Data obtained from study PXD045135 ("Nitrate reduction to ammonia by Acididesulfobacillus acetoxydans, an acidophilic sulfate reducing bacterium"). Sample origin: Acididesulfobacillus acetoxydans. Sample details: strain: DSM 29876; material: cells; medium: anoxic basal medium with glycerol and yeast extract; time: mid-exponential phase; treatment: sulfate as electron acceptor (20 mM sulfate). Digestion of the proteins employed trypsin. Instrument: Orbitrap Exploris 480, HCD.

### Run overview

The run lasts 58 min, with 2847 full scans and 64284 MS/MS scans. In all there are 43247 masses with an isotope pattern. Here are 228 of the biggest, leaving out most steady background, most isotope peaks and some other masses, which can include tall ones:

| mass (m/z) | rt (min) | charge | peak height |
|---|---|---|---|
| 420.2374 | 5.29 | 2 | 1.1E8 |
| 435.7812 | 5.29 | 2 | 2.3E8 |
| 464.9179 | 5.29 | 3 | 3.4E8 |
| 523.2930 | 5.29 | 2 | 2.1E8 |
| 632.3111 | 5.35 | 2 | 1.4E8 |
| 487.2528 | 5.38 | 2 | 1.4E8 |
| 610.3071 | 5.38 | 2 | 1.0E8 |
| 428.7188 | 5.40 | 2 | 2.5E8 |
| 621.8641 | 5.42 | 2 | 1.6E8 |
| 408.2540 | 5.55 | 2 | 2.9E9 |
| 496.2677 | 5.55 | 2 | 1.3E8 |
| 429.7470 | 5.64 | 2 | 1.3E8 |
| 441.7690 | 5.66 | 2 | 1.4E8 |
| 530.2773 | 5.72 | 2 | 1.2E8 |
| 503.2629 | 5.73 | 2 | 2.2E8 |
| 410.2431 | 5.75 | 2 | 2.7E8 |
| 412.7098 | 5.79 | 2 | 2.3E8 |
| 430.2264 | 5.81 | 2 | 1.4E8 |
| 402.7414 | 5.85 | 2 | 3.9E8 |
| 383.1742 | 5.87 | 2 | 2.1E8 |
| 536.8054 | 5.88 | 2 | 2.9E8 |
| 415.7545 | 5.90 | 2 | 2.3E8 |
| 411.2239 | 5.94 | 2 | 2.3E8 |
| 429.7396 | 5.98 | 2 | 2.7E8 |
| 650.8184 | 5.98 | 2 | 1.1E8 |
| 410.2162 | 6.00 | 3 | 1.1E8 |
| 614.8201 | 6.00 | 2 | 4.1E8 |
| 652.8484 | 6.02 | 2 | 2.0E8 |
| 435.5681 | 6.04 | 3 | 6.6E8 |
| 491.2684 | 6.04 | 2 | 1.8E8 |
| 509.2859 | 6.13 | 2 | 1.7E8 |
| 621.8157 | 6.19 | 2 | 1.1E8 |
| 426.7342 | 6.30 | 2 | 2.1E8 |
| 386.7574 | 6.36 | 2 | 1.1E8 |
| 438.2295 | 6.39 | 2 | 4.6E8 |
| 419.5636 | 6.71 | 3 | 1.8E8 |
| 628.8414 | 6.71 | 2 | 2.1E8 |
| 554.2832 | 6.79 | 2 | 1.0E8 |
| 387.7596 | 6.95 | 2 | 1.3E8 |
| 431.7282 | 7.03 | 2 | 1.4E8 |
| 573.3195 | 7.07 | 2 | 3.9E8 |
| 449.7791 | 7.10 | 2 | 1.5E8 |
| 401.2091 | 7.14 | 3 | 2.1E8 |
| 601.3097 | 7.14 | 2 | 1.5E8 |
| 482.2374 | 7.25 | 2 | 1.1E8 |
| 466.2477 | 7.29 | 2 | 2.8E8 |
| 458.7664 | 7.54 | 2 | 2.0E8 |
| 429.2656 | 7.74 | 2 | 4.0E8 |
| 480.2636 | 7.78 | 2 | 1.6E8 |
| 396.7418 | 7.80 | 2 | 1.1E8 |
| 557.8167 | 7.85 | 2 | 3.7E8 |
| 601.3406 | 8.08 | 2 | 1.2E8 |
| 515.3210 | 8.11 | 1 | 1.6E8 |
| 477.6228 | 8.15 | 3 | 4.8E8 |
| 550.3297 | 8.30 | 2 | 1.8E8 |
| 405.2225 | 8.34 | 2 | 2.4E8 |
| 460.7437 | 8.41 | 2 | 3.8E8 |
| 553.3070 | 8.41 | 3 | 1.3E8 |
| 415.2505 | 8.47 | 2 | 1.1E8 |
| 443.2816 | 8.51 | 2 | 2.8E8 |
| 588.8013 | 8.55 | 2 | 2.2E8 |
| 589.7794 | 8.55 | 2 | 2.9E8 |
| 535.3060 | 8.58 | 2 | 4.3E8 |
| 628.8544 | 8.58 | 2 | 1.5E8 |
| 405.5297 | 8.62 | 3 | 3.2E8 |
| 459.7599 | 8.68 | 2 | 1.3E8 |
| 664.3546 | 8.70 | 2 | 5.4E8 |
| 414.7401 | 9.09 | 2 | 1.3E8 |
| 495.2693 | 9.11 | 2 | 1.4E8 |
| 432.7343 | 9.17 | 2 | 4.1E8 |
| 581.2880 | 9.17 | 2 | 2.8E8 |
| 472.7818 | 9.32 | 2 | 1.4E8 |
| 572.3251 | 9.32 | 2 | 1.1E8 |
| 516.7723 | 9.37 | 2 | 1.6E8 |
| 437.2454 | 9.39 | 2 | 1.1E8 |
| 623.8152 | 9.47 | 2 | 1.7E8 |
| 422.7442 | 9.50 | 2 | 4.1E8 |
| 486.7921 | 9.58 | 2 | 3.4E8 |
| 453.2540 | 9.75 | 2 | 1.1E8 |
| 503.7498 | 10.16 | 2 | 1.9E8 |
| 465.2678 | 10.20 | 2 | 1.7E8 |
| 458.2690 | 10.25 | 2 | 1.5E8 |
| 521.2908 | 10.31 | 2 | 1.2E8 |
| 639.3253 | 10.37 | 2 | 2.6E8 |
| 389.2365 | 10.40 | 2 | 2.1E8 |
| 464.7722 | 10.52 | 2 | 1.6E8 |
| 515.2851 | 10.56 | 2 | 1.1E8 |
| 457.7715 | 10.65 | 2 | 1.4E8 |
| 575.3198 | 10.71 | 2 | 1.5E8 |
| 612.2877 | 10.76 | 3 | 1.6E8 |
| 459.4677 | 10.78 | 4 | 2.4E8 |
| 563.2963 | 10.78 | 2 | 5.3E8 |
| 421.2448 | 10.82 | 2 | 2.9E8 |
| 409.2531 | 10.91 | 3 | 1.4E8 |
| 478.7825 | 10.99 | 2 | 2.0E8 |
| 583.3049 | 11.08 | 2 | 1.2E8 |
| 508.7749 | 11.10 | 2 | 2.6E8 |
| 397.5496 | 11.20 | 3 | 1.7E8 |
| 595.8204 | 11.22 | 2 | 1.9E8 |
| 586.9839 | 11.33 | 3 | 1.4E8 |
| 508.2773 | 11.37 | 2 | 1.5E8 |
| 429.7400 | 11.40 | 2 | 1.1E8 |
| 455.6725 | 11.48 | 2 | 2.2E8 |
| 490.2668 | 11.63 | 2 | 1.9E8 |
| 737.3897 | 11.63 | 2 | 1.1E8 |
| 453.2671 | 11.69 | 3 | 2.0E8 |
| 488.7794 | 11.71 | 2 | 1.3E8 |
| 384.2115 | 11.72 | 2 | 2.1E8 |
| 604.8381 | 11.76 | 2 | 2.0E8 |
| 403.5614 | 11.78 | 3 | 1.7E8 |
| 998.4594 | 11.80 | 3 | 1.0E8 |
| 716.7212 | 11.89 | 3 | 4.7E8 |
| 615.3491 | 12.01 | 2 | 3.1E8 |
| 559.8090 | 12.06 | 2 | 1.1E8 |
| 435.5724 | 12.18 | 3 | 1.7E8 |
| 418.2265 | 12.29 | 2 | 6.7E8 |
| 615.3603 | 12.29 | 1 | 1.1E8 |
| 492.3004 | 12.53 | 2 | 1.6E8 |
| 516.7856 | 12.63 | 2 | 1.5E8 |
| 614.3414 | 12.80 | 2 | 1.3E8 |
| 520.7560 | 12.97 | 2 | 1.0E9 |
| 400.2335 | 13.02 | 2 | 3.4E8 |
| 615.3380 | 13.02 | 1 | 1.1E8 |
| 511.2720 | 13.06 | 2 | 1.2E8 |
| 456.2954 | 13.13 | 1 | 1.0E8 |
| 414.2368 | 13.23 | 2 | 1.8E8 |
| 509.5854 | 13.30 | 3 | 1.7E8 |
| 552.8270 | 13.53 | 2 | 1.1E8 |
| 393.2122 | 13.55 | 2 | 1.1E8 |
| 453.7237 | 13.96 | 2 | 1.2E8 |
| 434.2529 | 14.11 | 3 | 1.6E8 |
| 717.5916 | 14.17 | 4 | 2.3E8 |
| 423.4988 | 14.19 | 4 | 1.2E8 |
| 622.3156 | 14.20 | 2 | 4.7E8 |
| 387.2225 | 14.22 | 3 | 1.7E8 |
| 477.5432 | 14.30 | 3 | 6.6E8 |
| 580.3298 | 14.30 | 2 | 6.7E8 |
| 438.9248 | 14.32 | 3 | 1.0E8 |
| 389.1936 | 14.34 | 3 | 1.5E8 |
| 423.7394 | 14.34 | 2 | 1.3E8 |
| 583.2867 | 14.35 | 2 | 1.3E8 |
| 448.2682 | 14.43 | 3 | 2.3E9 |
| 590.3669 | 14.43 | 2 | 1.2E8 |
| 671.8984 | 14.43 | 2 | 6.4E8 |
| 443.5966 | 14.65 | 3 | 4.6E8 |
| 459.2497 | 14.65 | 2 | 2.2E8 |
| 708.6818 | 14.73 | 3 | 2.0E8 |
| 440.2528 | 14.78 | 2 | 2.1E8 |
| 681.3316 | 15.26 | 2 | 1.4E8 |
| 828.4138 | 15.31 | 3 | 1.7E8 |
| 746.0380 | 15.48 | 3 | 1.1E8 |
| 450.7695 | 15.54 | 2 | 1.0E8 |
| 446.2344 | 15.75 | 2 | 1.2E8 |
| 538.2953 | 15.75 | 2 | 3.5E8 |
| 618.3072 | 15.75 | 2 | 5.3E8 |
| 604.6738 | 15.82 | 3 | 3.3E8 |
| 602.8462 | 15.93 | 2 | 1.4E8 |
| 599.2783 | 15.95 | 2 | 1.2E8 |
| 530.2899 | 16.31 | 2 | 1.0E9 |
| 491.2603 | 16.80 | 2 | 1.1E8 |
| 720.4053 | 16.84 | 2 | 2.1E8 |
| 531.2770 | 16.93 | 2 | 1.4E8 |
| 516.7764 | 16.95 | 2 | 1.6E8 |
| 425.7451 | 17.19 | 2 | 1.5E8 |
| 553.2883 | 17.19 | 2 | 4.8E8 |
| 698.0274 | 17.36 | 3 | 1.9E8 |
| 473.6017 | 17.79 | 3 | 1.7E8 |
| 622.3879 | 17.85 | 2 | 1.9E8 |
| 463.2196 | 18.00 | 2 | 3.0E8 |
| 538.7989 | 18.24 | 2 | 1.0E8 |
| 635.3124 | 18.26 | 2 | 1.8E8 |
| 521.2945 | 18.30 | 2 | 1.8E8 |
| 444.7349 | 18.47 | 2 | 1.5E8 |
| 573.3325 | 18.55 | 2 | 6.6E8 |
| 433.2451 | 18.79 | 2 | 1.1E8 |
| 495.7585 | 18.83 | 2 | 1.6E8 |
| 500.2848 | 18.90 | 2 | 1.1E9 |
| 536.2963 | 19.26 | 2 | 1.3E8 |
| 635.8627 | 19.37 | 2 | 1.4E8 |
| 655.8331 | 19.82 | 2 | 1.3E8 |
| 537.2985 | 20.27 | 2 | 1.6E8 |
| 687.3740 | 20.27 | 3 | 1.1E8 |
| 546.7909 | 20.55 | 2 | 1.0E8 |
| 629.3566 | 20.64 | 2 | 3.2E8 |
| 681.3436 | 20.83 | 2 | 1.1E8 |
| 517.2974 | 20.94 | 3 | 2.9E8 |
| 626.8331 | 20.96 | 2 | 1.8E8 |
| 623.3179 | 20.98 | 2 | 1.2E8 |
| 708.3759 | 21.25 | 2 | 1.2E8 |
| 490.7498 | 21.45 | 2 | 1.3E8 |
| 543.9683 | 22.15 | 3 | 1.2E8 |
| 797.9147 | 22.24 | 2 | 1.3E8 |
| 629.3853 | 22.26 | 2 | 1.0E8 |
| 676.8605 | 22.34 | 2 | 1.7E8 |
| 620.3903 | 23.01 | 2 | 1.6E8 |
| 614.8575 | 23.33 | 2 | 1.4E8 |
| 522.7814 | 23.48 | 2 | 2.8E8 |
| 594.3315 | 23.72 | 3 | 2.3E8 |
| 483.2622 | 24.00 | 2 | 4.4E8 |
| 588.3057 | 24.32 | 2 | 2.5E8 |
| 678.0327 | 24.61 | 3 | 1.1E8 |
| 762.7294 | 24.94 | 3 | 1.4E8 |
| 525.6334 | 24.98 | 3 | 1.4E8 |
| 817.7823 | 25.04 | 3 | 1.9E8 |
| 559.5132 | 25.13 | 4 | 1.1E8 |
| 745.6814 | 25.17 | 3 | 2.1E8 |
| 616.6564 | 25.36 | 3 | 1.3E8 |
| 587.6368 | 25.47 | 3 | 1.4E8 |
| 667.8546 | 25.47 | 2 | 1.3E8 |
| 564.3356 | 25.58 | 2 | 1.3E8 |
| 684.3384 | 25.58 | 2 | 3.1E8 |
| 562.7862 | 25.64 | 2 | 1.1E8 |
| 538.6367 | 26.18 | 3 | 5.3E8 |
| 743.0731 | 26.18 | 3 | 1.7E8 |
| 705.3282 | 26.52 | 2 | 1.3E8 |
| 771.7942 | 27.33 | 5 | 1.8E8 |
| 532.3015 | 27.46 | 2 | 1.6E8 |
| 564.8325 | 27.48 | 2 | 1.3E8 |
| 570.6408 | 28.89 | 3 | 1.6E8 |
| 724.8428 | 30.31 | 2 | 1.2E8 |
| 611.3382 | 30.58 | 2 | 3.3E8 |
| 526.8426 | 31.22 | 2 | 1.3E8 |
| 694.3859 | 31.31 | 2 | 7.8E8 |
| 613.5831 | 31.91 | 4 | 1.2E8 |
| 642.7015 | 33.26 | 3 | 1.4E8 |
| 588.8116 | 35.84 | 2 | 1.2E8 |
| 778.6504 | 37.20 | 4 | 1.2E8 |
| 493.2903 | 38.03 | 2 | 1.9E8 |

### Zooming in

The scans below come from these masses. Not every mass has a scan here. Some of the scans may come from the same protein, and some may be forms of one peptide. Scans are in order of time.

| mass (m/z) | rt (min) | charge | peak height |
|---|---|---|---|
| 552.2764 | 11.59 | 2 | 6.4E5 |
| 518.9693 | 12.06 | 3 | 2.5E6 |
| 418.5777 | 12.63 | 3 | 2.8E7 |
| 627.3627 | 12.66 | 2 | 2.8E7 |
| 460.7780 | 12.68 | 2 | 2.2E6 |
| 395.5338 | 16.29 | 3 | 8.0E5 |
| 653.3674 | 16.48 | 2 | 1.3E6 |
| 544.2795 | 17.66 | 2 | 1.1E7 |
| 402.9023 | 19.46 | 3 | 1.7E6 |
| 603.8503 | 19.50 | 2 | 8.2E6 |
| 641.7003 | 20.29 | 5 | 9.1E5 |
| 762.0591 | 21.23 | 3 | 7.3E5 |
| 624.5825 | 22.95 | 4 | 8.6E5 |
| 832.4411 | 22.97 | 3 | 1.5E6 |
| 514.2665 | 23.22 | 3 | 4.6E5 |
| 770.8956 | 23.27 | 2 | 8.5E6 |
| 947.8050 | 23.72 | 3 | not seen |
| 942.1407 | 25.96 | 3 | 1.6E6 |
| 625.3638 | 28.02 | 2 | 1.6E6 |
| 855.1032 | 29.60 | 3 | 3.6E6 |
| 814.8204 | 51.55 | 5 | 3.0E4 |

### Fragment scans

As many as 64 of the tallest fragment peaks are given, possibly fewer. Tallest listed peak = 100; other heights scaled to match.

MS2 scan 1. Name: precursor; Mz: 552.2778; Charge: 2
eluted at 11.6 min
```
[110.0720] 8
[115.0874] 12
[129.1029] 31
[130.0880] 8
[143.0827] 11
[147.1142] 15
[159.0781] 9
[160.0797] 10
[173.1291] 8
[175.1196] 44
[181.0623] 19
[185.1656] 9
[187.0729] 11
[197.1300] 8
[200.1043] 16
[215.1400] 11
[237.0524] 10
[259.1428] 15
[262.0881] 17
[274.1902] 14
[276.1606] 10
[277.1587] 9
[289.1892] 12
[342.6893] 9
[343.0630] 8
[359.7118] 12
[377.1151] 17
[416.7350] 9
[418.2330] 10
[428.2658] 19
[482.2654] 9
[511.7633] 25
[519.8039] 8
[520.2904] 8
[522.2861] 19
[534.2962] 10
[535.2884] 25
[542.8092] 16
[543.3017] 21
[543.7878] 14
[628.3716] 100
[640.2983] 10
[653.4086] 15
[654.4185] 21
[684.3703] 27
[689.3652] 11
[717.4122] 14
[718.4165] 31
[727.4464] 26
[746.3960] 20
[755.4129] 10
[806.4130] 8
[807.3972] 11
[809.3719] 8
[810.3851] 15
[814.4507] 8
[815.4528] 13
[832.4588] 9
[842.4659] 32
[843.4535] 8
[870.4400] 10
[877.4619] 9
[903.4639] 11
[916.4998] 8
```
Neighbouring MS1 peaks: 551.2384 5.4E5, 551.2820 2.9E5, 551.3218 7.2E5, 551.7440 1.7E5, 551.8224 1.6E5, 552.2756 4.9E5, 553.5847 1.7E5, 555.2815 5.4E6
Annotation:
| m/z | ion |
|---|---|
| 147.1142 | y1 |
| 289.1892 | y3 |
| 418.2330 | y4 |
| 628.3716 | y6 |
| 727.4464 | y7 |
| 842.4659 | y8 |
| 262.0881 | b2 |
| 377.1151 | b3 |
| 129.1029 | y1-H2O |
| 130.0880 | y1-NH3 |
| 482.2654 | int PIEAA |
Peptide call: NM[Oxidation]DVPIEAAK
ID confidence: very strong, 99%
Could also be: -

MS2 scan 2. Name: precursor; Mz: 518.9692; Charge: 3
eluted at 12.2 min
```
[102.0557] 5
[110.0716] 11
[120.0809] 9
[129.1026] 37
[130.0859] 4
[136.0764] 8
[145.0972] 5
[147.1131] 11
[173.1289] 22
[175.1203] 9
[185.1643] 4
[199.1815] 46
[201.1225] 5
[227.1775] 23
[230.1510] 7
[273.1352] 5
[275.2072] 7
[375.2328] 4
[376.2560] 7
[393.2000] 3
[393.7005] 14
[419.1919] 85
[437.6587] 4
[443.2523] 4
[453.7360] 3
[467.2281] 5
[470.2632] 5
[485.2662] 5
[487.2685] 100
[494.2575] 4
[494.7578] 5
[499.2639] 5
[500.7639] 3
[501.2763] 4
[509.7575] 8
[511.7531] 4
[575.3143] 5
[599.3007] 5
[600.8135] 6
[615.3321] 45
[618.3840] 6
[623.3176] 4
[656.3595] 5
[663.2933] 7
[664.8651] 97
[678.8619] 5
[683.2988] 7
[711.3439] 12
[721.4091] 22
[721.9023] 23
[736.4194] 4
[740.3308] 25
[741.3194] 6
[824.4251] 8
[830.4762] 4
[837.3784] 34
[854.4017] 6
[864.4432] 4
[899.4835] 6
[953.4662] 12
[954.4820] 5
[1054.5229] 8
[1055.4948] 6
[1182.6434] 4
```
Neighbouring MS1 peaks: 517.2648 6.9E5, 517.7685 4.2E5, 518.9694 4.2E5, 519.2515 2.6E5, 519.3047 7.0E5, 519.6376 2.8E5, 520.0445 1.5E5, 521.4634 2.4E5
Annotation:
| m/z | ion |
|---|---|
| 147.1131 | y1 |
| 275.2072 | y2 |
| 376.2560 | y3 |
| 618.3840 | y5 |
| 830.4762 | y7 |
| 615.3321 | y11^2 |
| 664.8651 | y12^2 |
| 721.4091 | y13^2 |
| 227.1775 | b2 |
| 129.1026 | y1-H2O |
| 130.0859 | y1-NH3 |
| 656.3595 | y12-NH3^2 |
| 199.1815 | a2 |
| 102.0557 | E immonium |
Peptide call: ILVGGREPDIETKK
ID confidence: very strong, 99%
Could also be: -

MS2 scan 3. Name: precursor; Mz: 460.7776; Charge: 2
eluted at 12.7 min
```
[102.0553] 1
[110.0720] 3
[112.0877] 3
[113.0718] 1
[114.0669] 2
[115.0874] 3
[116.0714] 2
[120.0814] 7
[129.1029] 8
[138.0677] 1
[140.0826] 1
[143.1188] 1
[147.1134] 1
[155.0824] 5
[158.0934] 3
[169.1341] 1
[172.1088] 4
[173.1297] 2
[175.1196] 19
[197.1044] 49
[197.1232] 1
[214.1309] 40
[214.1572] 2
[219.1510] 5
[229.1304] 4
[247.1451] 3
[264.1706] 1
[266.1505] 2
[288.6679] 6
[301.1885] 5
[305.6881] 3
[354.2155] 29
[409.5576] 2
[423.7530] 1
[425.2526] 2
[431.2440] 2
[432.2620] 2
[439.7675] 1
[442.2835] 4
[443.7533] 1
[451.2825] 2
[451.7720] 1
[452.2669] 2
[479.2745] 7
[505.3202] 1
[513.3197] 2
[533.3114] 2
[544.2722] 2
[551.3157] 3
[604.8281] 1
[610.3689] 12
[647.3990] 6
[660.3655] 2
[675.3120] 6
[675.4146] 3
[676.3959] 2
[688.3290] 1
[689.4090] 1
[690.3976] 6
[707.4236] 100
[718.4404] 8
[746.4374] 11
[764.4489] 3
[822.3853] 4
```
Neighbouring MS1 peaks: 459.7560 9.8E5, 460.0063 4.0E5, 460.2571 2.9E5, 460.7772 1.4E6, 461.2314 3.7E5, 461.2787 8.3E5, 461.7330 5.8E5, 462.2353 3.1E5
Annotation:
| m/z | ion |
|---|---|
| 175.1196 | y1 |
| 442.2835 | y4 |
| 513.3197 | y5 |
| 610.3689 | y6 |
| 305.6881 | y6^2 |
| 707.4236 | y7 |
| 354.2155 | y7^2 |
| 432.2620 | y8^2 |
| 214.1309 | b2 |
| 479.2745 | b5 |
| 288.6679 | b6^2 |
| 746.4374 | b8 |
| 158.0934 | y1-NH3 |
| 229.1304 | y2-NH3 |
| 425.2526 | y4-NH3 |
| 690.3976 | y7-NH3 |
| 423.7530 | y8-NH3^2 |
| 197.1044 | b2-NH3 |
| 451.2825 | a5 |
| 718.4404 | a8 |
| 451.7720 | precursor-H2O^2 |
| 452.2669 | precursor-NH3^2 |
| 266.1505 | int PPA |
| 533.3114 | int PPAPVA |
| 112.0877 | R-NH3 immonium |
Peptide call: GRPPAPVAR
ID confidence: very strong, 99%
Could also be: -

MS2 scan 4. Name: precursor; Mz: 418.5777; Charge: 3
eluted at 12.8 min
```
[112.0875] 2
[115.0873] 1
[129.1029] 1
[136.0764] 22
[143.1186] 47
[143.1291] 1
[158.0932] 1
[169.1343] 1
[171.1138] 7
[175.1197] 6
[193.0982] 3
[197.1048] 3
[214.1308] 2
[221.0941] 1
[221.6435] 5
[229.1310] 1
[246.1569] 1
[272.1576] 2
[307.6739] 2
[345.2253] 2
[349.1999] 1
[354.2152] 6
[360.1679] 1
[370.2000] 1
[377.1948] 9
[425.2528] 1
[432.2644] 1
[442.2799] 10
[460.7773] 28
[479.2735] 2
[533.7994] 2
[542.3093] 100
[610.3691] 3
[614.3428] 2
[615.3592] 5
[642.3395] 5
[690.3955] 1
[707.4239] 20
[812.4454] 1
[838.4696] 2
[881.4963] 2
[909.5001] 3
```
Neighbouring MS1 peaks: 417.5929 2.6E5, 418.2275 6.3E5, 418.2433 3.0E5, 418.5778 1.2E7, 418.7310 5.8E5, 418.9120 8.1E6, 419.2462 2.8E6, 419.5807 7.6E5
Relative to scan 3, the neutral mass is about 333.17 Da heavier. Shared peaks include that scan's y1, y4, y6, y7, y7^2 and y8^2. Moved by the same mass: scan 3's b5 to 812.4454 (b8 here).
Annotation:
| m/z | ion |
|---|---|
| 175.1197 | y1 |
| 246.1569 | y2 |
| 345.2253 | y3 |
| 442.2799 | y4 |
| 221.6435 | y4^2 |
| 610.3691 | y6 |
| 707.4239 | y7 |
| 354.2152 | y7^2 |
| 432.2644 | y8^2 |
| 460.7773 | y9^2 |
| 542.3093 | y10^2 |
| 171.1138 | b2 |
| 812.4454 | b8 |
| 909.5001 | b9 |
| 158.0932 | y1-NH3 |
| 229.1310 | y2-NH3 |
| 425.2528 | y4-NH3 |
| 690.3955 | y7-NH3 |
| 533.7994 | y10-NH3^2 |
| 143.1186 | a2 |
| 193.0982 | int YG-CO |
| 214.1308 | int GR |
| 221.0941 | int YG |
| 377.1948 | int YGR |
| 112.0875 | R-NH3 immonium |
| 136.0764 | Y immonium |
Peptide call: GLYGRPPAPVAR
ID confidence: very strong, 99%
Could also be: -

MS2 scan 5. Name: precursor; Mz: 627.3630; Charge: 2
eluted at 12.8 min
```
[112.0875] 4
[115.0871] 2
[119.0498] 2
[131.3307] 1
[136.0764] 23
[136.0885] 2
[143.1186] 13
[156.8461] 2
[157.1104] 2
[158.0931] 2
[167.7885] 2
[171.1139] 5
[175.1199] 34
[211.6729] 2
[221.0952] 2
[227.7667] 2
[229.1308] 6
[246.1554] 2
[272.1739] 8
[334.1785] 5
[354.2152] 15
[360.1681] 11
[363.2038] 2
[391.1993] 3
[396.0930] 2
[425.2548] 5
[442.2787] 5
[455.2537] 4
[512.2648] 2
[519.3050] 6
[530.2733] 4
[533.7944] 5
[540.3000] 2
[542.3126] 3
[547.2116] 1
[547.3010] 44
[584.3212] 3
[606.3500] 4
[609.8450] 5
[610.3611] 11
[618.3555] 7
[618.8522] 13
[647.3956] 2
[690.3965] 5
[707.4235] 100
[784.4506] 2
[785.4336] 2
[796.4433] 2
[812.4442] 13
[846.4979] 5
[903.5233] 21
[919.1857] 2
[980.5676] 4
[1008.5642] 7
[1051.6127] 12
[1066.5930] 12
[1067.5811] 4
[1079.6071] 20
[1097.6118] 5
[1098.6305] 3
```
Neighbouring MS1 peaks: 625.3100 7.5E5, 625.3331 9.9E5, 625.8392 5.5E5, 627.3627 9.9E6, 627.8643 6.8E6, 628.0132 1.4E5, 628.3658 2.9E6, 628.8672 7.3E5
Same neutral mass as scan 4, in a different charge state and at about the same time. Recurring here: scan 4's b8, y1, y2, y4, y6, y7, y7^2 and y10^2.
Annotation:
| m/z | ion |
|---|---|
| 175.1199 | y1 |
| 246.1554 | y2 |
| 442.2787 | y4 |
| 610.3611 | y6 |
| 707.4235 | y7 |
| 354.2152 | y7^2 |
| 542.3126 | y10^2 |
| 171.1139 | b2 |
| 334.1785 | b3 |
| 391.1993 | b4 |
| 547.3010 | b5 |
| 812.4442 | b8 |
| 455.2537 | b9^2 |
| 1008.5642 | b10 |
| 1079.6071 | b11 |
| 540.3000 | b11^2 |
| 157.1104 | y1-H2O |
| 158.0931 | y1-NH3 |
| 229.1308 | y2-NH3 |
| 425.2548 | y4-NH3 |
| 690.3965 | y7-NH3 |
| 846.4979 | y8-NH3 |
| 903.5233 | y9-NH3 |
| 1066.5930 | y10-NH3 |
| 533.7944 | y10-NH3^2 |
| 530.2733 | b5-NH3 |
| 143.1186 | a2 |
| 363.2038 | a4 |
| 519.3050 | a5 |
| 784.4506 | a8 |
| 980.5676 | a10 |
| 1051.6127 | a11 |
| 618.3555 | precursor-H2O^2 |
| 618.8522 | precursor-NH3^2 |
| 221.0952 | int YG |
| 112.0875 | R-NH3 immonium |
| 136.0764 | Y immonium |
Peptide call: GLYGRPPAPVAR
ID confidence: very strong, 99%
Could also be: -

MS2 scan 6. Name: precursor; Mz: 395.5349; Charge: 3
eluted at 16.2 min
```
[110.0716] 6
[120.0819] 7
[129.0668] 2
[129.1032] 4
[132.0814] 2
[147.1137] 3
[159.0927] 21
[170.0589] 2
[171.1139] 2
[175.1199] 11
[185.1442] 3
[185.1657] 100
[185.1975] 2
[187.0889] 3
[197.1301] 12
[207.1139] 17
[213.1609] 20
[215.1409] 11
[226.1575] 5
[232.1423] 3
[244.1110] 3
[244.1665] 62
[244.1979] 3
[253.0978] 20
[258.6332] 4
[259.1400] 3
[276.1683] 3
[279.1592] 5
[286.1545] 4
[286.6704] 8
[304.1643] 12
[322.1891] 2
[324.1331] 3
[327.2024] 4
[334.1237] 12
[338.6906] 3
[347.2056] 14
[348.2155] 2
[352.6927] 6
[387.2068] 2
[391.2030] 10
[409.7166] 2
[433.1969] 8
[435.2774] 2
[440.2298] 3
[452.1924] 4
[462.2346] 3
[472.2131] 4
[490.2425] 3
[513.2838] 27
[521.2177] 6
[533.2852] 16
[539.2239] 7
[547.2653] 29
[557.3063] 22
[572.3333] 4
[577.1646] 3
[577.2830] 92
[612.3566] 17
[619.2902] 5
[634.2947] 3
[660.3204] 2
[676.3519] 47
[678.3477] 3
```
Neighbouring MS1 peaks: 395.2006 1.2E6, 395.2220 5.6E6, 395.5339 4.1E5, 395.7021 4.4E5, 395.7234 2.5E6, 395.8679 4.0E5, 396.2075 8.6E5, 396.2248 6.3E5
Annotation:
| m/z | ion |
|---|---|
| 175.1199 | y1 |
| 276.1683 | y2 |
| 347.2056 | y3 |
| 533.2852 | y4 |
| 324.1331 | b3 |
| 452.1924 | b4 |
| 539.2239 | b5 |
| 259.1400 | y2-NH3 |
| 258.6332 | y4-NH3^2 |
| 521.2177 | b5-H2O |
| 634.2947 | b6-H2O |
| 110.0716 | H immonium |
| 159.0927 | W immonium |
Peptide call: DAHQSLWATR
ID confidence: strong, 90%
Could also be: -

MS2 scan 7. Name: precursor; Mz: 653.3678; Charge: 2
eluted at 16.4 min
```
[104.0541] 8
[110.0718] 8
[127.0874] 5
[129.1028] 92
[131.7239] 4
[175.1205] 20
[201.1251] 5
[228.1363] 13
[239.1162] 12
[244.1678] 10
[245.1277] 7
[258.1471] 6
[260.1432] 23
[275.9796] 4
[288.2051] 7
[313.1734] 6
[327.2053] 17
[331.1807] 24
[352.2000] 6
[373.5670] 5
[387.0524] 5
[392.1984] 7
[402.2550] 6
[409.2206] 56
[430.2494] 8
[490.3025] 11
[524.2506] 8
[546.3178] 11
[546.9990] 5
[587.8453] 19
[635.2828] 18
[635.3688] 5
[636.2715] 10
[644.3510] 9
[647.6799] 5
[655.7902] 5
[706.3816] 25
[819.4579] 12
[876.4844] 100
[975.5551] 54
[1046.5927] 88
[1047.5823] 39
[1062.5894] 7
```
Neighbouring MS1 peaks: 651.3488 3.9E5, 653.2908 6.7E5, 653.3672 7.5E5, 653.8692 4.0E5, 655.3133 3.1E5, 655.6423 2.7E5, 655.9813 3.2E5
Annotation:
| m/z | ion |
|---|---|
| 175.1205 | y1 |
| 288.2051 | y2 |
| 490.3025 | y4 |
| 706.3816 | y6 |
| 819.4579 | y7 |
| 876.4844 | y8 |
| 975.5551 | y9 |
| 1046.5927 | y10 |
| 587.8453 | y11^2 |
| 260.1432 | b2 |
| 331.1807 | b3 |
| 430.2494 | b4 |
| 313.1734 | b3-H2O |
| 402.2550 | a4 |
| 644.3510 | precursor-H2O^2 |
| 228.1363 | int AVG |
| 104.0541 | M immonium |
Peptide call: MKAVGITDTTLR
ID confidence: very strong, 99%
Could also be: -

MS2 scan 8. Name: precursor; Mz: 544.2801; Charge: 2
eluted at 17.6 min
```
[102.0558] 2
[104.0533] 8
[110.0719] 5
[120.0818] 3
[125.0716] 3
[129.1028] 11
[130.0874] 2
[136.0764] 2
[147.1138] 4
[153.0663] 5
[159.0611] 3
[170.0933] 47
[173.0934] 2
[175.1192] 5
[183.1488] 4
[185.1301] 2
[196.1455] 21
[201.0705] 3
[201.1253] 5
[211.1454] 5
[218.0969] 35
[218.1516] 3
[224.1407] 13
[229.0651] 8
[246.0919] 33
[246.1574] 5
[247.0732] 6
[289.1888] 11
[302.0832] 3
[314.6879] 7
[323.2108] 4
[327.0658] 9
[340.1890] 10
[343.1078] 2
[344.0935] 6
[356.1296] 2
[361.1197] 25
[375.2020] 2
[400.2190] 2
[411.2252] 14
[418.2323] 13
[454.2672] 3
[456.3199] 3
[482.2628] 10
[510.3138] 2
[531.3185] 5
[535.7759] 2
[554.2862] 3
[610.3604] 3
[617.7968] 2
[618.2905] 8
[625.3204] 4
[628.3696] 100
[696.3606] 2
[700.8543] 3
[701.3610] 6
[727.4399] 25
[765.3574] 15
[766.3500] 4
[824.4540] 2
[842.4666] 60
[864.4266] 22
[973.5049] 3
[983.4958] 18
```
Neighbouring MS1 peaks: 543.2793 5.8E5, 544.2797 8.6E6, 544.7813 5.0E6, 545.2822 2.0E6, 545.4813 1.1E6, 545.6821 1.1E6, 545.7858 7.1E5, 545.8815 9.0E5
Compared with scan 1, the neutral mass is about 16.00 Da lighter. Shared peaks include that scan's y1, y3, y4, y6, y7 and y8. Moved by the same mass: scan 1's b2 to 246.0919, b3 to 361.1197.
Annotation:
| m/z | ion |
|---|---|
| 147.1138 | y1 |
| 218.1516 | y2 |
| 289.1888 | y3 |
| 418.2323 | y4 |
| 531.3185 | y5 |
| 628.3696 | y6 |
| 314.6879 | y6^2 |
| 727.4399 | y7 |
| 842.4666 | y8 |
| 973.5049 | y9 |
| 246.0919 | b2 |
| 361.1197 | b3 |
| 129.1028 | y1-H2O |
| 130.0874 | y1-NH3 |
| 201.1253 | y2-NH3 |
| 400.2190 | y4-H2O |
| 610.3604 | y6-H2O |
| 824.4540 | y8-H2O |
| 229.0651 | b2-NH3 |
| 343.1078 | b3-H2O |
| 344.0935 | b3-NH3 |
| 218.0969 | a2 |
| 183.1488 | int PI-CO |
| 211.1454 | int PI |
| 340.1890 | int PIE |
| 411.2252 | int PIEA |
| 482.2628 | int PIEAA |
| 102.0558 | E immonium |
| 104.0533 | M immonium |
Peptide call: NMDVPIEAAK
ID confidence: very strong, 99%
Could also be: -

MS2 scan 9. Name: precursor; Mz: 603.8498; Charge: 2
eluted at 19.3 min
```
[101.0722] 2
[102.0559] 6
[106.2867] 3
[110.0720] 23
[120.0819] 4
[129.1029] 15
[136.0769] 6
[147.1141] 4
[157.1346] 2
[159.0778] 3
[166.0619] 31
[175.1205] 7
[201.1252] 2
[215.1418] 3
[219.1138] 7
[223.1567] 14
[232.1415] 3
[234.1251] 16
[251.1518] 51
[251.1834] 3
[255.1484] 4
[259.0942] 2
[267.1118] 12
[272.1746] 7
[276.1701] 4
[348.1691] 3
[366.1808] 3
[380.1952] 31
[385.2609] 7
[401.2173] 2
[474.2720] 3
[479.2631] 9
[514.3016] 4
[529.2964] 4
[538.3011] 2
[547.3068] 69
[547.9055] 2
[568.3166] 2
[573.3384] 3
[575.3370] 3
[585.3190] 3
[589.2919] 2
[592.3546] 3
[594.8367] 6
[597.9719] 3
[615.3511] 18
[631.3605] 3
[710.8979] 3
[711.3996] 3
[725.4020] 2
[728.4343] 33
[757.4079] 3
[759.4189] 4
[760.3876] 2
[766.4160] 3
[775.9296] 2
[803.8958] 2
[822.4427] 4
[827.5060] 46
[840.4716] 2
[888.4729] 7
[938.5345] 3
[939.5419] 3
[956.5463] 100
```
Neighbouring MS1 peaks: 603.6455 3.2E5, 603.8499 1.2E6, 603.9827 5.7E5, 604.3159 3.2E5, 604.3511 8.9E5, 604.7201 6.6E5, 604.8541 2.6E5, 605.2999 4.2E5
Annotation:
| m/z | ion |
|---|---|
| 175.1205 | y1 |
| 272.1746 | y2 |
| 385.2609 | y3 |
| 514.3016 | y4 |
| 615.3511 | y5 |
| 728.4343 | y6 |
| 827.5060 | y7 |
| 956.5463 | y8 |
| 547.3068 | y9^2 |
| 251.1518 | b2 |
| 380.1952 | b3 |
| 479.2631 | b4 |
| 592.3546 | b5 |
| 822.4427 | b7 |
| 255.1484 | y2-NH3 |
| 938.5345 | y8-H2O |
| 538.3011 | y9-H2O^2 |
| 223.1567 | a2 |
| 215.1418 | int LT |
| 267.1118 | int HE |
| 348.1691 | int HEV-H2O |
| 366.1808 | int HEV |
| 102.0559 | E immonium |
| 110.0720 | H immonium |
| 939.5419 | y8-H2O M+1 |
Peptide call: IHEVLTEIPR
ID confidence: very strong, 99%
Could also be: -

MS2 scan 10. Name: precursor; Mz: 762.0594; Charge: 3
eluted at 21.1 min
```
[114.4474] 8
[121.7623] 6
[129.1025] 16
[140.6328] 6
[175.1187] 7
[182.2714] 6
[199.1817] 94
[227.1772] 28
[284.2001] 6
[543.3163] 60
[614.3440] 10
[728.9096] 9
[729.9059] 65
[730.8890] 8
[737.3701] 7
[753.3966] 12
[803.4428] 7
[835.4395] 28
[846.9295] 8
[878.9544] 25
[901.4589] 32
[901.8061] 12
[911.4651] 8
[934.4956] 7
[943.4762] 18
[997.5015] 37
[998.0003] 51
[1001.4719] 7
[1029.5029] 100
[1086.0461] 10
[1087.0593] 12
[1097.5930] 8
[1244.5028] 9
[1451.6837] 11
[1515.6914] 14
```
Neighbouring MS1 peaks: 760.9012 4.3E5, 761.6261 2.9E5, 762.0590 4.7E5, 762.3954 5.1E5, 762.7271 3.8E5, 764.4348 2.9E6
Annotation:
| m/z | ion |
|---|---|
| 543.3163 | y5 |
| 1097.5930 | y11 |
| 835.4395 | y16^2 |
| 878.9544 | y17^2 |
| 943.4762 | y18^2 |
| 1029.5029 | y20^2 |
| 1086.0461 | y21^2 |
| 227.1772 | b2 |
| 284.2001 | b3 |
| 129.1025 | y1-H2O |
| 803.4428 | y16-CH4SO^2 |
| 997.5015 | y20-CH4SO^2 |
| 199.1817 | a2 |
| 998.0003 | y20-CH4SO^2 M+1 |
Peptide call: IIGDESPM[Oxidation]TARPADSLAPGLEK
ID confidence: strong, 90%
Could also be: -

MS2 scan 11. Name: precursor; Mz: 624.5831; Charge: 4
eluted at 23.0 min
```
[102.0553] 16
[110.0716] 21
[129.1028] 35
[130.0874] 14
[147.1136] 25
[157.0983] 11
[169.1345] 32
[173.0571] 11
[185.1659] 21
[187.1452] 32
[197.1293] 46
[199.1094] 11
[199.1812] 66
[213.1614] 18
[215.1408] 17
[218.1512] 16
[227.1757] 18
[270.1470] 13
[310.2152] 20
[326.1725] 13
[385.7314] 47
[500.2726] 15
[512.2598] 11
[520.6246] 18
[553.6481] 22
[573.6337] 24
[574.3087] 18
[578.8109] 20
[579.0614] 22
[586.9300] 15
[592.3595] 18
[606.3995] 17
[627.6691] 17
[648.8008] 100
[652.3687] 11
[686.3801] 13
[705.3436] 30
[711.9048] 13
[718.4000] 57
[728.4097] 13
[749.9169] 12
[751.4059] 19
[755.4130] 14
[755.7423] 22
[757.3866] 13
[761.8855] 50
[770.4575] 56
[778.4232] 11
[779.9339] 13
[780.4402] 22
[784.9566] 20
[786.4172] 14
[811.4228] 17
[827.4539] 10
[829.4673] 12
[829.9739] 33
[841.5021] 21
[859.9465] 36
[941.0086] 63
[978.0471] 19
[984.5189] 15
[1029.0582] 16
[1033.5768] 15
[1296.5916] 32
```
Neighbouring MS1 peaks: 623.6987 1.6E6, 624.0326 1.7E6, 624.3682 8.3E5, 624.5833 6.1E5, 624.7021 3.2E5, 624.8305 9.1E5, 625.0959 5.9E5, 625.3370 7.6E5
Relative to scan 10, the neutral mass is about 211.15 Da heavier. Recurring here: scan 10's b2. Shifted by that mass, divided by the ion's charge: scan 10's y16^2 to 941.0086 (y18^2 here), y17^2 to 984.5189 (y19^2 here).
Annotation:
| m/z | ion |
|---|---|
| 770.4575 | y7 |
| 385.7314 | y7^2 |
| 841.5021 | y8 |
| 578.8109 | y11^2 |
| 941.0086 | y18^2 |
| 627.6691 | y18^3 |
| 984.5189 | y19^2 |
| 227.1757 | b2 |
| 199.1812 | a2 |
| 102.0553 | E immonium |
Peptide call: IIGDESPMTARPADSLAPGLEKAR
ID confidence: strong, 90%
Could also be: -

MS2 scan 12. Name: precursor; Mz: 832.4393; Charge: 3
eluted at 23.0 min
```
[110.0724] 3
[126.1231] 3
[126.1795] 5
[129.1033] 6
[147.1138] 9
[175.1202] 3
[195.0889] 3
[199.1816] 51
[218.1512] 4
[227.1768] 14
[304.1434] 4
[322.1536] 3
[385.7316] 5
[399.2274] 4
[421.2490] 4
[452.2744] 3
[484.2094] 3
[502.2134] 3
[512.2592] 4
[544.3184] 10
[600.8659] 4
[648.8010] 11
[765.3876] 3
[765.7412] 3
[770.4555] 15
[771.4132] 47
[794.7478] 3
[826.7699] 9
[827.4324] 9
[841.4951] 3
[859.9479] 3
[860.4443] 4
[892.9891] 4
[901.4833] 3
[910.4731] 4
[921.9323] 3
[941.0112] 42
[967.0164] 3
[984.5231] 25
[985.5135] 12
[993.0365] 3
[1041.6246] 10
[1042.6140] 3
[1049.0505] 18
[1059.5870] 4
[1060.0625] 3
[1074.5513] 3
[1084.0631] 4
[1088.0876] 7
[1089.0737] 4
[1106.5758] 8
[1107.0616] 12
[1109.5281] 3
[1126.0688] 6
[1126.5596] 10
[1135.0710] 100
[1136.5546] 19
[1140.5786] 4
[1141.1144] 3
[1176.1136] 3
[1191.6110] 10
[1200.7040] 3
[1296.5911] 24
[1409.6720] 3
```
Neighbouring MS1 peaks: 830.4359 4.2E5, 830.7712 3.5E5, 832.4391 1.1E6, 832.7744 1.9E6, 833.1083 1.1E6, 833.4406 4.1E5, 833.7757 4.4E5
The same neutral mass as scan 11, in a different charge state and at about the same time. Shared peaks include that scan's b2, y7, y7^2, y8, y18^2 and y19^2.
Annotation:
| m/z | ion |
|---|---|
| 175.1202 | y1 |
| 770.4555 | y7 |
| 385.7316 | y7^2 |
| 841.4951 | y8 |
| 421.2490 | y8^2 |
| 1041.6246 | y10 |
| 941.0112 | y18^2 |
| 984.5231 | y19^2 |
| 1049.0505 | y20^2 |
| 1106.5758 | y21^2 |
| 1135.0710 | y22^2 |
| 1191.6110 | y23^2 |
| 794.7478 | y23^3 |
| 227.1768 | b2 |
| 399.2274 | b4 |
| 1126.0688 | y22-H2O^2 |
| 1126.5596 | y22-NH3^2 |
| 199.1816 | a2 |
| 826.7699 | precursor-NH3^3 |
Peptide call: IIGDESPMTARPADSLAPGLEKAR
ID confidence: strong, 90%
Could also be: -

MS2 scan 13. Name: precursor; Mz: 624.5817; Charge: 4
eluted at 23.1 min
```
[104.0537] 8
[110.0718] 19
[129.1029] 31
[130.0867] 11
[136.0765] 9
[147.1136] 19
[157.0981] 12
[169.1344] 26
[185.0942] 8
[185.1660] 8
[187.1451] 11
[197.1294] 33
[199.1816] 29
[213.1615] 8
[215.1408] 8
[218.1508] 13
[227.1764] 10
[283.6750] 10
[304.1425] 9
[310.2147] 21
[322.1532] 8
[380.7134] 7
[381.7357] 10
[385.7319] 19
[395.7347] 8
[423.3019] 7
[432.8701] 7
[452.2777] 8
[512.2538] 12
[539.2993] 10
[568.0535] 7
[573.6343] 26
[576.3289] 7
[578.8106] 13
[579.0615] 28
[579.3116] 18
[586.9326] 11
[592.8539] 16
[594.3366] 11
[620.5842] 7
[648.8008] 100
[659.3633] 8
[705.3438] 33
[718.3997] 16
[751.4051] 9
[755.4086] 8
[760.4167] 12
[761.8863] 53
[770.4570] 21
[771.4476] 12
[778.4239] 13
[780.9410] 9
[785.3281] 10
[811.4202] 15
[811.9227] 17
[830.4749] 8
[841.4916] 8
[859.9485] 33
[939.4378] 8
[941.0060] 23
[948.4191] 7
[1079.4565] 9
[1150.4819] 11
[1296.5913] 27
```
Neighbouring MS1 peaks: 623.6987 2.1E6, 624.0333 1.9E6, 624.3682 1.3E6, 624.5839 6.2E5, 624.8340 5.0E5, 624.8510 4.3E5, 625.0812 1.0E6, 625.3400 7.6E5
The same neutral mass as scan 12, at another charge and at about the same time. Recurring here: scan 12's b2, y7, y7^2, y8 and y18^2.
Annotation:
| m/z | ion |
|---|---|
| 770.4570 | y7 |
| 385.7319 | y7^2 |
| 841.4916 | y8 |
| 941.0060 | y18^2 |
| 227.1764 | b2 |
| 199.1816 | a2 |
| 104.0537 | M immonium |
Peptide call: IIGDESPMTARPADSLAPGLEKAR
ID confidence: weak, 60%
Could also be: -

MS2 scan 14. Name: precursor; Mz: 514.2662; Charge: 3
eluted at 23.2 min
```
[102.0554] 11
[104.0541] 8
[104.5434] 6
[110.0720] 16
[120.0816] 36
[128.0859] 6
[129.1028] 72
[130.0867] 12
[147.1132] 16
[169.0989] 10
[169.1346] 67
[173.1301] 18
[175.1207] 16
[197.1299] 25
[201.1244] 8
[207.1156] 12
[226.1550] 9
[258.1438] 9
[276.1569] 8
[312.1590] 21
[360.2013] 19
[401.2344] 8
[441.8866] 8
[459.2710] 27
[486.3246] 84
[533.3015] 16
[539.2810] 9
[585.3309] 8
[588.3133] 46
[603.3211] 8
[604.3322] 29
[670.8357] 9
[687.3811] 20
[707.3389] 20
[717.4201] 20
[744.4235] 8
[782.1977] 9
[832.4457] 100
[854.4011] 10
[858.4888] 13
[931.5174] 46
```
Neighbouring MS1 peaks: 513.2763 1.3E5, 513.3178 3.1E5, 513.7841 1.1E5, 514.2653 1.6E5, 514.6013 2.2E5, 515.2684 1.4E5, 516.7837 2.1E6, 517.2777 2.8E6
Annotation:
| m/z | ion |
|---|---|
| 175.1207 | y1 |
| 360.2013 | y3 |
| 459.2710 | y4 |
| 588.3133 | y5 |
| 687.3811 | y6 |
| 169.0989 | b2 |
| 707.3389 | b8 |
| 854.4011 | b9 |
| 102.0554 | E immonium |
| 120.0816 | F immonium |
Peptide call: APAPDAPSFVEVGQR
ID confidence: very strong, 99%
Could also be: -

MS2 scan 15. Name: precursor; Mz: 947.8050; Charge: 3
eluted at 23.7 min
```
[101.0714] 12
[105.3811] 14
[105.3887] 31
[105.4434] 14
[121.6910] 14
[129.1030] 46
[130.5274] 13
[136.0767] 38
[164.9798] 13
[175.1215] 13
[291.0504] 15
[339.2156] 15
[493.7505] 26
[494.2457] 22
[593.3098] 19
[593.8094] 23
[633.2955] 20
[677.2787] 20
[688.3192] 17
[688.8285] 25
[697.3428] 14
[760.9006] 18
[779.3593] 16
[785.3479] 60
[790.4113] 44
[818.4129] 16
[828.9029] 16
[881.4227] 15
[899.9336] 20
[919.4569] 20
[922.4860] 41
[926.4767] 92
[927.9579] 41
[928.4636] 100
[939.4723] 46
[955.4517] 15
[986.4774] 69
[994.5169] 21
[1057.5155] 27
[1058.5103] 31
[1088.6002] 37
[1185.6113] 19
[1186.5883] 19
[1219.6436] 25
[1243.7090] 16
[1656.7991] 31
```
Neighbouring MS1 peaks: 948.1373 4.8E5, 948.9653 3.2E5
Annotation:
| m/z | ion |
|---|---|
| 175.1215 | y1 |
| 986.4774 | y8 |
| 493.7505 | y8^2 |
| 1057.5155 | y9 |
| 1185.6113 | y10 |
| 593.3098 | y10^2 |
| 633.2955 | b6 |
| 927.9579 | b16^2 |
| 922.4860 | y8-CH4SO |
| 688.3192 | b12-H2O^2 |
| 688.8285 | b12-NH3^2 |
| 919.4569 | b16-NH3^2 |
| 101.0714 | Q immonium |
| 136.0767 | Y immonium |
| 593.8094 | y10^2 M+1 |
| 928.4636 | b16^2 M+1 |
| 1058.5103 | y9 M+1 |
Peptide call: YAQAQARPENYTYVKAPM[Oxidation]VGTFYR via the M+1 peak
ID confidence: weak, 55%
Could also be: -

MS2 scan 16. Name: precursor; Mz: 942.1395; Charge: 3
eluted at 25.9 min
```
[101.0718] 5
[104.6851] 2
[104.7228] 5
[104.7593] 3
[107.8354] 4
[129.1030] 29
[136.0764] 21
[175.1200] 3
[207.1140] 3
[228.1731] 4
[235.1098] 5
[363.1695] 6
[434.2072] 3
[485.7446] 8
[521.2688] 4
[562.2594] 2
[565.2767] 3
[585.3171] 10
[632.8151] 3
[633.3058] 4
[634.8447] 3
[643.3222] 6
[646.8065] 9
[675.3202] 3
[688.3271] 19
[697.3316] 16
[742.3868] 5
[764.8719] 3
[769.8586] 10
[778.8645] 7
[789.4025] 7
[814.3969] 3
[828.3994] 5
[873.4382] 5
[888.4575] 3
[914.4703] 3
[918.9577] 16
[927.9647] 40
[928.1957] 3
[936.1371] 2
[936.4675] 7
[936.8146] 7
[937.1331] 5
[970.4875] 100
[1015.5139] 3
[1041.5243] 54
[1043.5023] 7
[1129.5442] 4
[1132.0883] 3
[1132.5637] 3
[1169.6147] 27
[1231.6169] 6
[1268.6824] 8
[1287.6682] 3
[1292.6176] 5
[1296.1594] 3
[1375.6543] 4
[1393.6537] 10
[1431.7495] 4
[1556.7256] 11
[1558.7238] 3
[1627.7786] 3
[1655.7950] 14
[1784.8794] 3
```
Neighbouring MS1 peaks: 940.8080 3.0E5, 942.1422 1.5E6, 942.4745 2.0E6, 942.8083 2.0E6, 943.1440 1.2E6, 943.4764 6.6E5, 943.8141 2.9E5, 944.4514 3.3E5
Annotation:
| m/z | ion |
|---|---|
| 175.1200 | y1 |
| 643.3222 | y5 |
| 742.3868 | y6 |
| 873.4382 | y7 |
| 970.4875 | y8 |
| 485.7446 | y8^2 |
| 1041.5243 | y9 |
| 521.2688 | y9^2 |
| 1169.6147 | y10 |
| 585.3171 | y10^2 |
| 1268.6824 | y11 |
| 634.8447 | y11^2 |
| 1431.7495 | y12 |
| 1132.0883 | y19^2 |
| 1231.6169 | y21^2 |
| 235.1098 | b2 |
| 363.1695 | b3 |
| 434.2072 | b4 |
| 562.2594 | b5 |
| 633.3058 | b6 |
| 789.4025 | b7 |
| 1015.5139 | b9 |
| 1129.5442 | b10 |
| 565.2767 | b10^2 |
| 1292.6176 | b11 |
| 646.8065 | b11^2 |
| 1393.6537 | b12 |
| 697.3316 | b12^2 |
| 1556.7256 | b13 |
| 778.8645 | b13^2 |
| 1655.7950 | b14 |
| 828.3994 | b14^2 |
| 927.9647 | b16^2 |
| 1375.6543 | b12-H2O |
| 688.3271 | b12-H2O^2 |
| 769.8586 | b13-H2O^2 |
| 918.9577 | b16-H2O^2 |
| 207.1140 | a2 |
| 936.1371 | precursor-H2O^3 |
| 936.4675 | precursor-NH3^3 |
| 228.1731 | int VK |
| 101.0718 | Q immonium |
| 136.0764 | Y immonium |
Peptide call: YAQAQARPENYTYVKAPMVGTFYR
ID confidence: very strong, 99%
Could also be: -

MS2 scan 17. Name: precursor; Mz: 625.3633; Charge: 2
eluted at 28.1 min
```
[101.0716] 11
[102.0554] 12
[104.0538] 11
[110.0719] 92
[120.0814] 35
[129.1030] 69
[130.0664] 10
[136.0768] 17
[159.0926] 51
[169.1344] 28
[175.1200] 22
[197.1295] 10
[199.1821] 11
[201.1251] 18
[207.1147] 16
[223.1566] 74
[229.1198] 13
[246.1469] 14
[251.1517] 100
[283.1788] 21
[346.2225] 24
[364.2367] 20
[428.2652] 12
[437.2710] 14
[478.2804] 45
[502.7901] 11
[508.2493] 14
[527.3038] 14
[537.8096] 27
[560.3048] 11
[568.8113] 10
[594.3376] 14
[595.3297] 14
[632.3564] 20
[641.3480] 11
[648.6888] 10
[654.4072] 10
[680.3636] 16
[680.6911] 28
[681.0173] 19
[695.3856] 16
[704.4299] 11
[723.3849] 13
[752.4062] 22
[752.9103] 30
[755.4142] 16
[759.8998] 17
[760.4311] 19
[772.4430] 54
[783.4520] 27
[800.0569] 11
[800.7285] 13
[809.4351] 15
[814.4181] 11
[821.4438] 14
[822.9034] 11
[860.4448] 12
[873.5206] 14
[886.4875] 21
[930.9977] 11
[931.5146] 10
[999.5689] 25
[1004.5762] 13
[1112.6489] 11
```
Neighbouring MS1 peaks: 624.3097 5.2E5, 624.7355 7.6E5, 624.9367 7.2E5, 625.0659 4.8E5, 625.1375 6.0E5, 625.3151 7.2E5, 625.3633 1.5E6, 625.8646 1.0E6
Annotation:
| m/z | ion |
|---|---|
| 246.1469 | y2 |
| 772.4430 | y7 |
| 886.4875 | y8 |
| 999.5689 | y9 |
| 1112.6489 | y10 |
| 251.1517 | b2 |
| 364.2367 | b3 |
| 478.2804 | b4 |
| 632.3564 | b6 |
| 437.2710 | b8^2 |
| 1004.5762 | b9 |
| 502.7901 | b9^2 |
| 229.1198 | y2-NH3 |
| 755.4142 | y7-NH3 |
| 346.2225 | b3-H2O |
| 428.2652 | b8-H2O^2 |
| 223.1566 | a2 |
| 283.1788 | int PGK |
| 527.3038 | int PGKIM |
| 641.3480 | int PGKIMN |
| 104.0538 | M immonium |
| 110.0719 | H immonium |
Peptide call: HLLNPGKIMNL
ID confidence: very strong, 99%
Could also be: -

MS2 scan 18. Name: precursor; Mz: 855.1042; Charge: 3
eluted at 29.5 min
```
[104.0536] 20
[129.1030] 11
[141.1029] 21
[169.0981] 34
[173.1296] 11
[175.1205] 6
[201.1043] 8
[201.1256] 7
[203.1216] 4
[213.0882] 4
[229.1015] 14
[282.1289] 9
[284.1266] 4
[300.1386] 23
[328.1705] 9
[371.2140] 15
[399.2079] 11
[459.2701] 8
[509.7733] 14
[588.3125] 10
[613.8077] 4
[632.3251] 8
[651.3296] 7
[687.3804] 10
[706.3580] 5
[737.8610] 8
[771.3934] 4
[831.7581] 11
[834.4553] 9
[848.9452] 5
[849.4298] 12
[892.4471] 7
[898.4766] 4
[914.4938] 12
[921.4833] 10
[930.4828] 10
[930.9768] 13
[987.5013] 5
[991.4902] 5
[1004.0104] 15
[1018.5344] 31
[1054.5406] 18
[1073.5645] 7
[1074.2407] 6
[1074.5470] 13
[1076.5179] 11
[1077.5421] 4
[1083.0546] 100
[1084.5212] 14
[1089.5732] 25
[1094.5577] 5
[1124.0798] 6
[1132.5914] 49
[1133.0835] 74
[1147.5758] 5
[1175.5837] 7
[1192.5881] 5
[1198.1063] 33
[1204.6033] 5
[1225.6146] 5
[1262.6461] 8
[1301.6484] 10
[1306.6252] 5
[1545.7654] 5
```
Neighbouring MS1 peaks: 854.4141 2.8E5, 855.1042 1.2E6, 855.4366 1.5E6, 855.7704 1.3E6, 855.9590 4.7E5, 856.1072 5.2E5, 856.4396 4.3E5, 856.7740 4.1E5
Compared with scan 14, the neutral mass is about 1022.51 Da heavier. Shared peaks include that scan's b2, y1, y4, y5 and y6.
Annotation:
| m/z | ion |
|---|---|
| 175.1205 | y1 |
| 459.2701 | y4 |
| 588.3125 | y5 |
| 687.3804 | y6 |
| 834.4553 | y7 |
| 921.4833 | y8 |
| 1018.5344 | y9 |
| 509.7733 | y9^2 |
| 1089.5732 | y10 |
| 1204.6033 | y11 |
| 1301.6484 | y12 |
| 651.3296 | y12^2 |
| 848.9452 | y16^2 |
| 930.4828 | y17^2 |
| 1004.0104 | y18^2 |
| 1054.5406 | y19^2 |
| 1083.0546 | y20^2 |
| 1132.5914 | y21^2 |
| 1198.1063 | y22^2 |
| 169.0981 | b2 |
| 300.1386 | b3 |
| 399.2079 | b4 |
| 1094.5577 | b10 |
| 1262.6461 | b12 |
| 737.8610 | b14^2 |
| 1545.7654 | b15 |
| 1074.5470 | y20-NH3^2 |
| 1124.0798 | y21-NH3^2 |
| 282.1289 | b3-H2O |
| 1077.5421 | b10-NH3 |
| 141.1029 | a2 |
| 371.2140 | a4 |
| 849.4298 | precursor-NH3^3 |
| 213.0882 | int PD |
| 229.1015 | int PM |
| 284.1266 | int APD |
| 328.1705 | int PMV |
| 104.0536 | M immonium |
| 930.9768 | y17^2 M+1 |
| 1133.0835 | y21^2 M+1 |
Peptide call: APMVGTFYRAPAPDAPSFVEVGQR
ID confidence: very strong, 99%
Could also be: -

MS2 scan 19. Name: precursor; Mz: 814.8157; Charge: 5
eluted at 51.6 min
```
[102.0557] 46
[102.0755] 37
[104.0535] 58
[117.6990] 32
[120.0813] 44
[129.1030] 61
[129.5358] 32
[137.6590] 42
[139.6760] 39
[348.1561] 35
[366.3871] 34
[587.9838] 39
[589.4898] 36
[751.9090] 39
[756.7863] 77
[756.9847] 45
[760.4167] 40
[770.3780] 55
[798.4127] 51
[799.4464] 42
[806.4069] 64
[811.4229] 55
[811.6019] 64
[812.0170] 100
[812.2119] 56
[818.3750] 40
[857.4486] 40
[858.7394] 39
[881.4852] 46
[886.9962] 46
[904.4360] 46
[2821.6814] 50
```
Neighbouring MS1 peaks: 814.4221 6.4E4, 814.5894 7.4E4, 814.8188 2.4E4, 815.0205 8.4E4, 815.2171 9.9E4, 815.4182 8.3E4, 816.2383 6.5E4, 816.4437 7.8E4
Annotation: -
Peptide call: none found

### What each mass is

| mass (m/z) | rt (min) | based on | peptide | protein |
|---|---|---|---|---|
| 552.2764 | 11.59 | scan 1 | NM[Oxidation]DVPIEAAK | Acetyl-CoA carboxylase (A0A8S0WGS3) |
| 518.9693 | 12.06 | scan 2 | ILVGGREPDIETKK | ABC transporter (A0A8S0W245) |
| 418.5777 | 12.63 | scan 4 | GLYGRPPAPVAR | Acetyl-CoA carboxylase (A0A8S0WGS3) |
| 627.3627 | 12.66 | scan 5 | GLYGRPPAPVAR | Acetyl-CoA carboxylase (A0A8S0WGS3) |
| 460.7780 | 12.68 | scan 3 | GRPPAPVAR | Acetyl-CoA carboxylase (A0A8S0WGS3) |
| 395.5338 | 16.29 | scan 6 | DAHQSLWATR | Acetyl-CoA carboxylase (A0A8S0WGS3) |
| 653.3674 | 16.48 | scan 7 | MKAVGITDTTLR | Acetyl-CoA carboxylase (A0A8S0WGS3) |
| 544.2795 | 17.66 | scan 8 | NMDVPIEAAK | Acetyl-CoA carboxylase (A0A8S0WGS3) |
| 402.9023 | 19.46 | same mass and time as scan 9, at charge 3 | IHEVLTEIPR | Acetyl-CoA carboxylase (A0A8S0WGS3) |
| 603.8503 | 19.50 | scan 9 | IHEVLTEIPR | Acetyl-CoA carboxylase (A0A8S0WGS3) |
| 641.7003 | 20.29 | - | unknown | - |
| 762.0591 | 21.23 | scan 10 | IIGDESPM[Oxidation]TARPADSLAPGLEK | Acetyl-CoA carboxylase (A0A8S0WGS3) |
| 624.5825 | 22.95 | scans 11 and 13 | IIGDESPMTARPADSLAPGLEKAR | Acetyl-CoA carboxylase (A0A8S0WGS3) |
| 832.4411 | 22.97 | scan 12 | IIGDESPMTARPADSLAPGLEKAR | Acetyl-CoA carboxylase (A0A8S0WGS3) |
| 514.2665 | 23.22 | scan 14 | APAPDAPSFVEVGQR | Acetyl-CoA carboxylase (A0A8S0WGS3) |
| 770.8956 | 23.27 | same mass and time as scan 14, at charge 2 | APAPDAPSFVEVGQR | Acetyl-CoA carboxylase (A0A8S0WGS3) |
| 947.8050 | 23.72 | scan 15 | YAQAQARPENYTYVKAPM[Oxidation]VGTFYR via the M+1 peak (uncertain) | Acetyl-CoA carboxylase (A0A8S0WGS3), if the peptide is right |
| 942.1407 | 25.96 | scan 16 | YAQAQARPENYTYVKAPMVGTFYR | Acetyl-CoA carboxylase (A0A8S0WGS3) |
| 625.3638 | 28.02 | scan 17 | HLLNPGKIMNL | CO dehydrogenase flavoprotein-like, FAD-binding, subdomain 2 (A0A8S0WDR4) |
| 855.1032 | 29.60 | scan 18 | APMVGTFYRAPAPDAPSFVEVGQR | Acetyl-CoA carboxylase (A0A8S0WGS3) |
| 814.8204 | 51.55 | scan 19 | unknown | - |

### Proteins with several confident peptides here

- Scans 1, 3, 4, 5, 6, 7, 8, 9, 10, 11, 12, 14, 16 and 18: 11 peptides of Acetyl-CoA carboxylase (DEACI_2500, A0A8S0WGS3). These scans cover residues 1-22, 124-133, 317-326, 371-382, 388-411 and 541-579 of its 628 residues. Scans 13 and 15 may belong here too.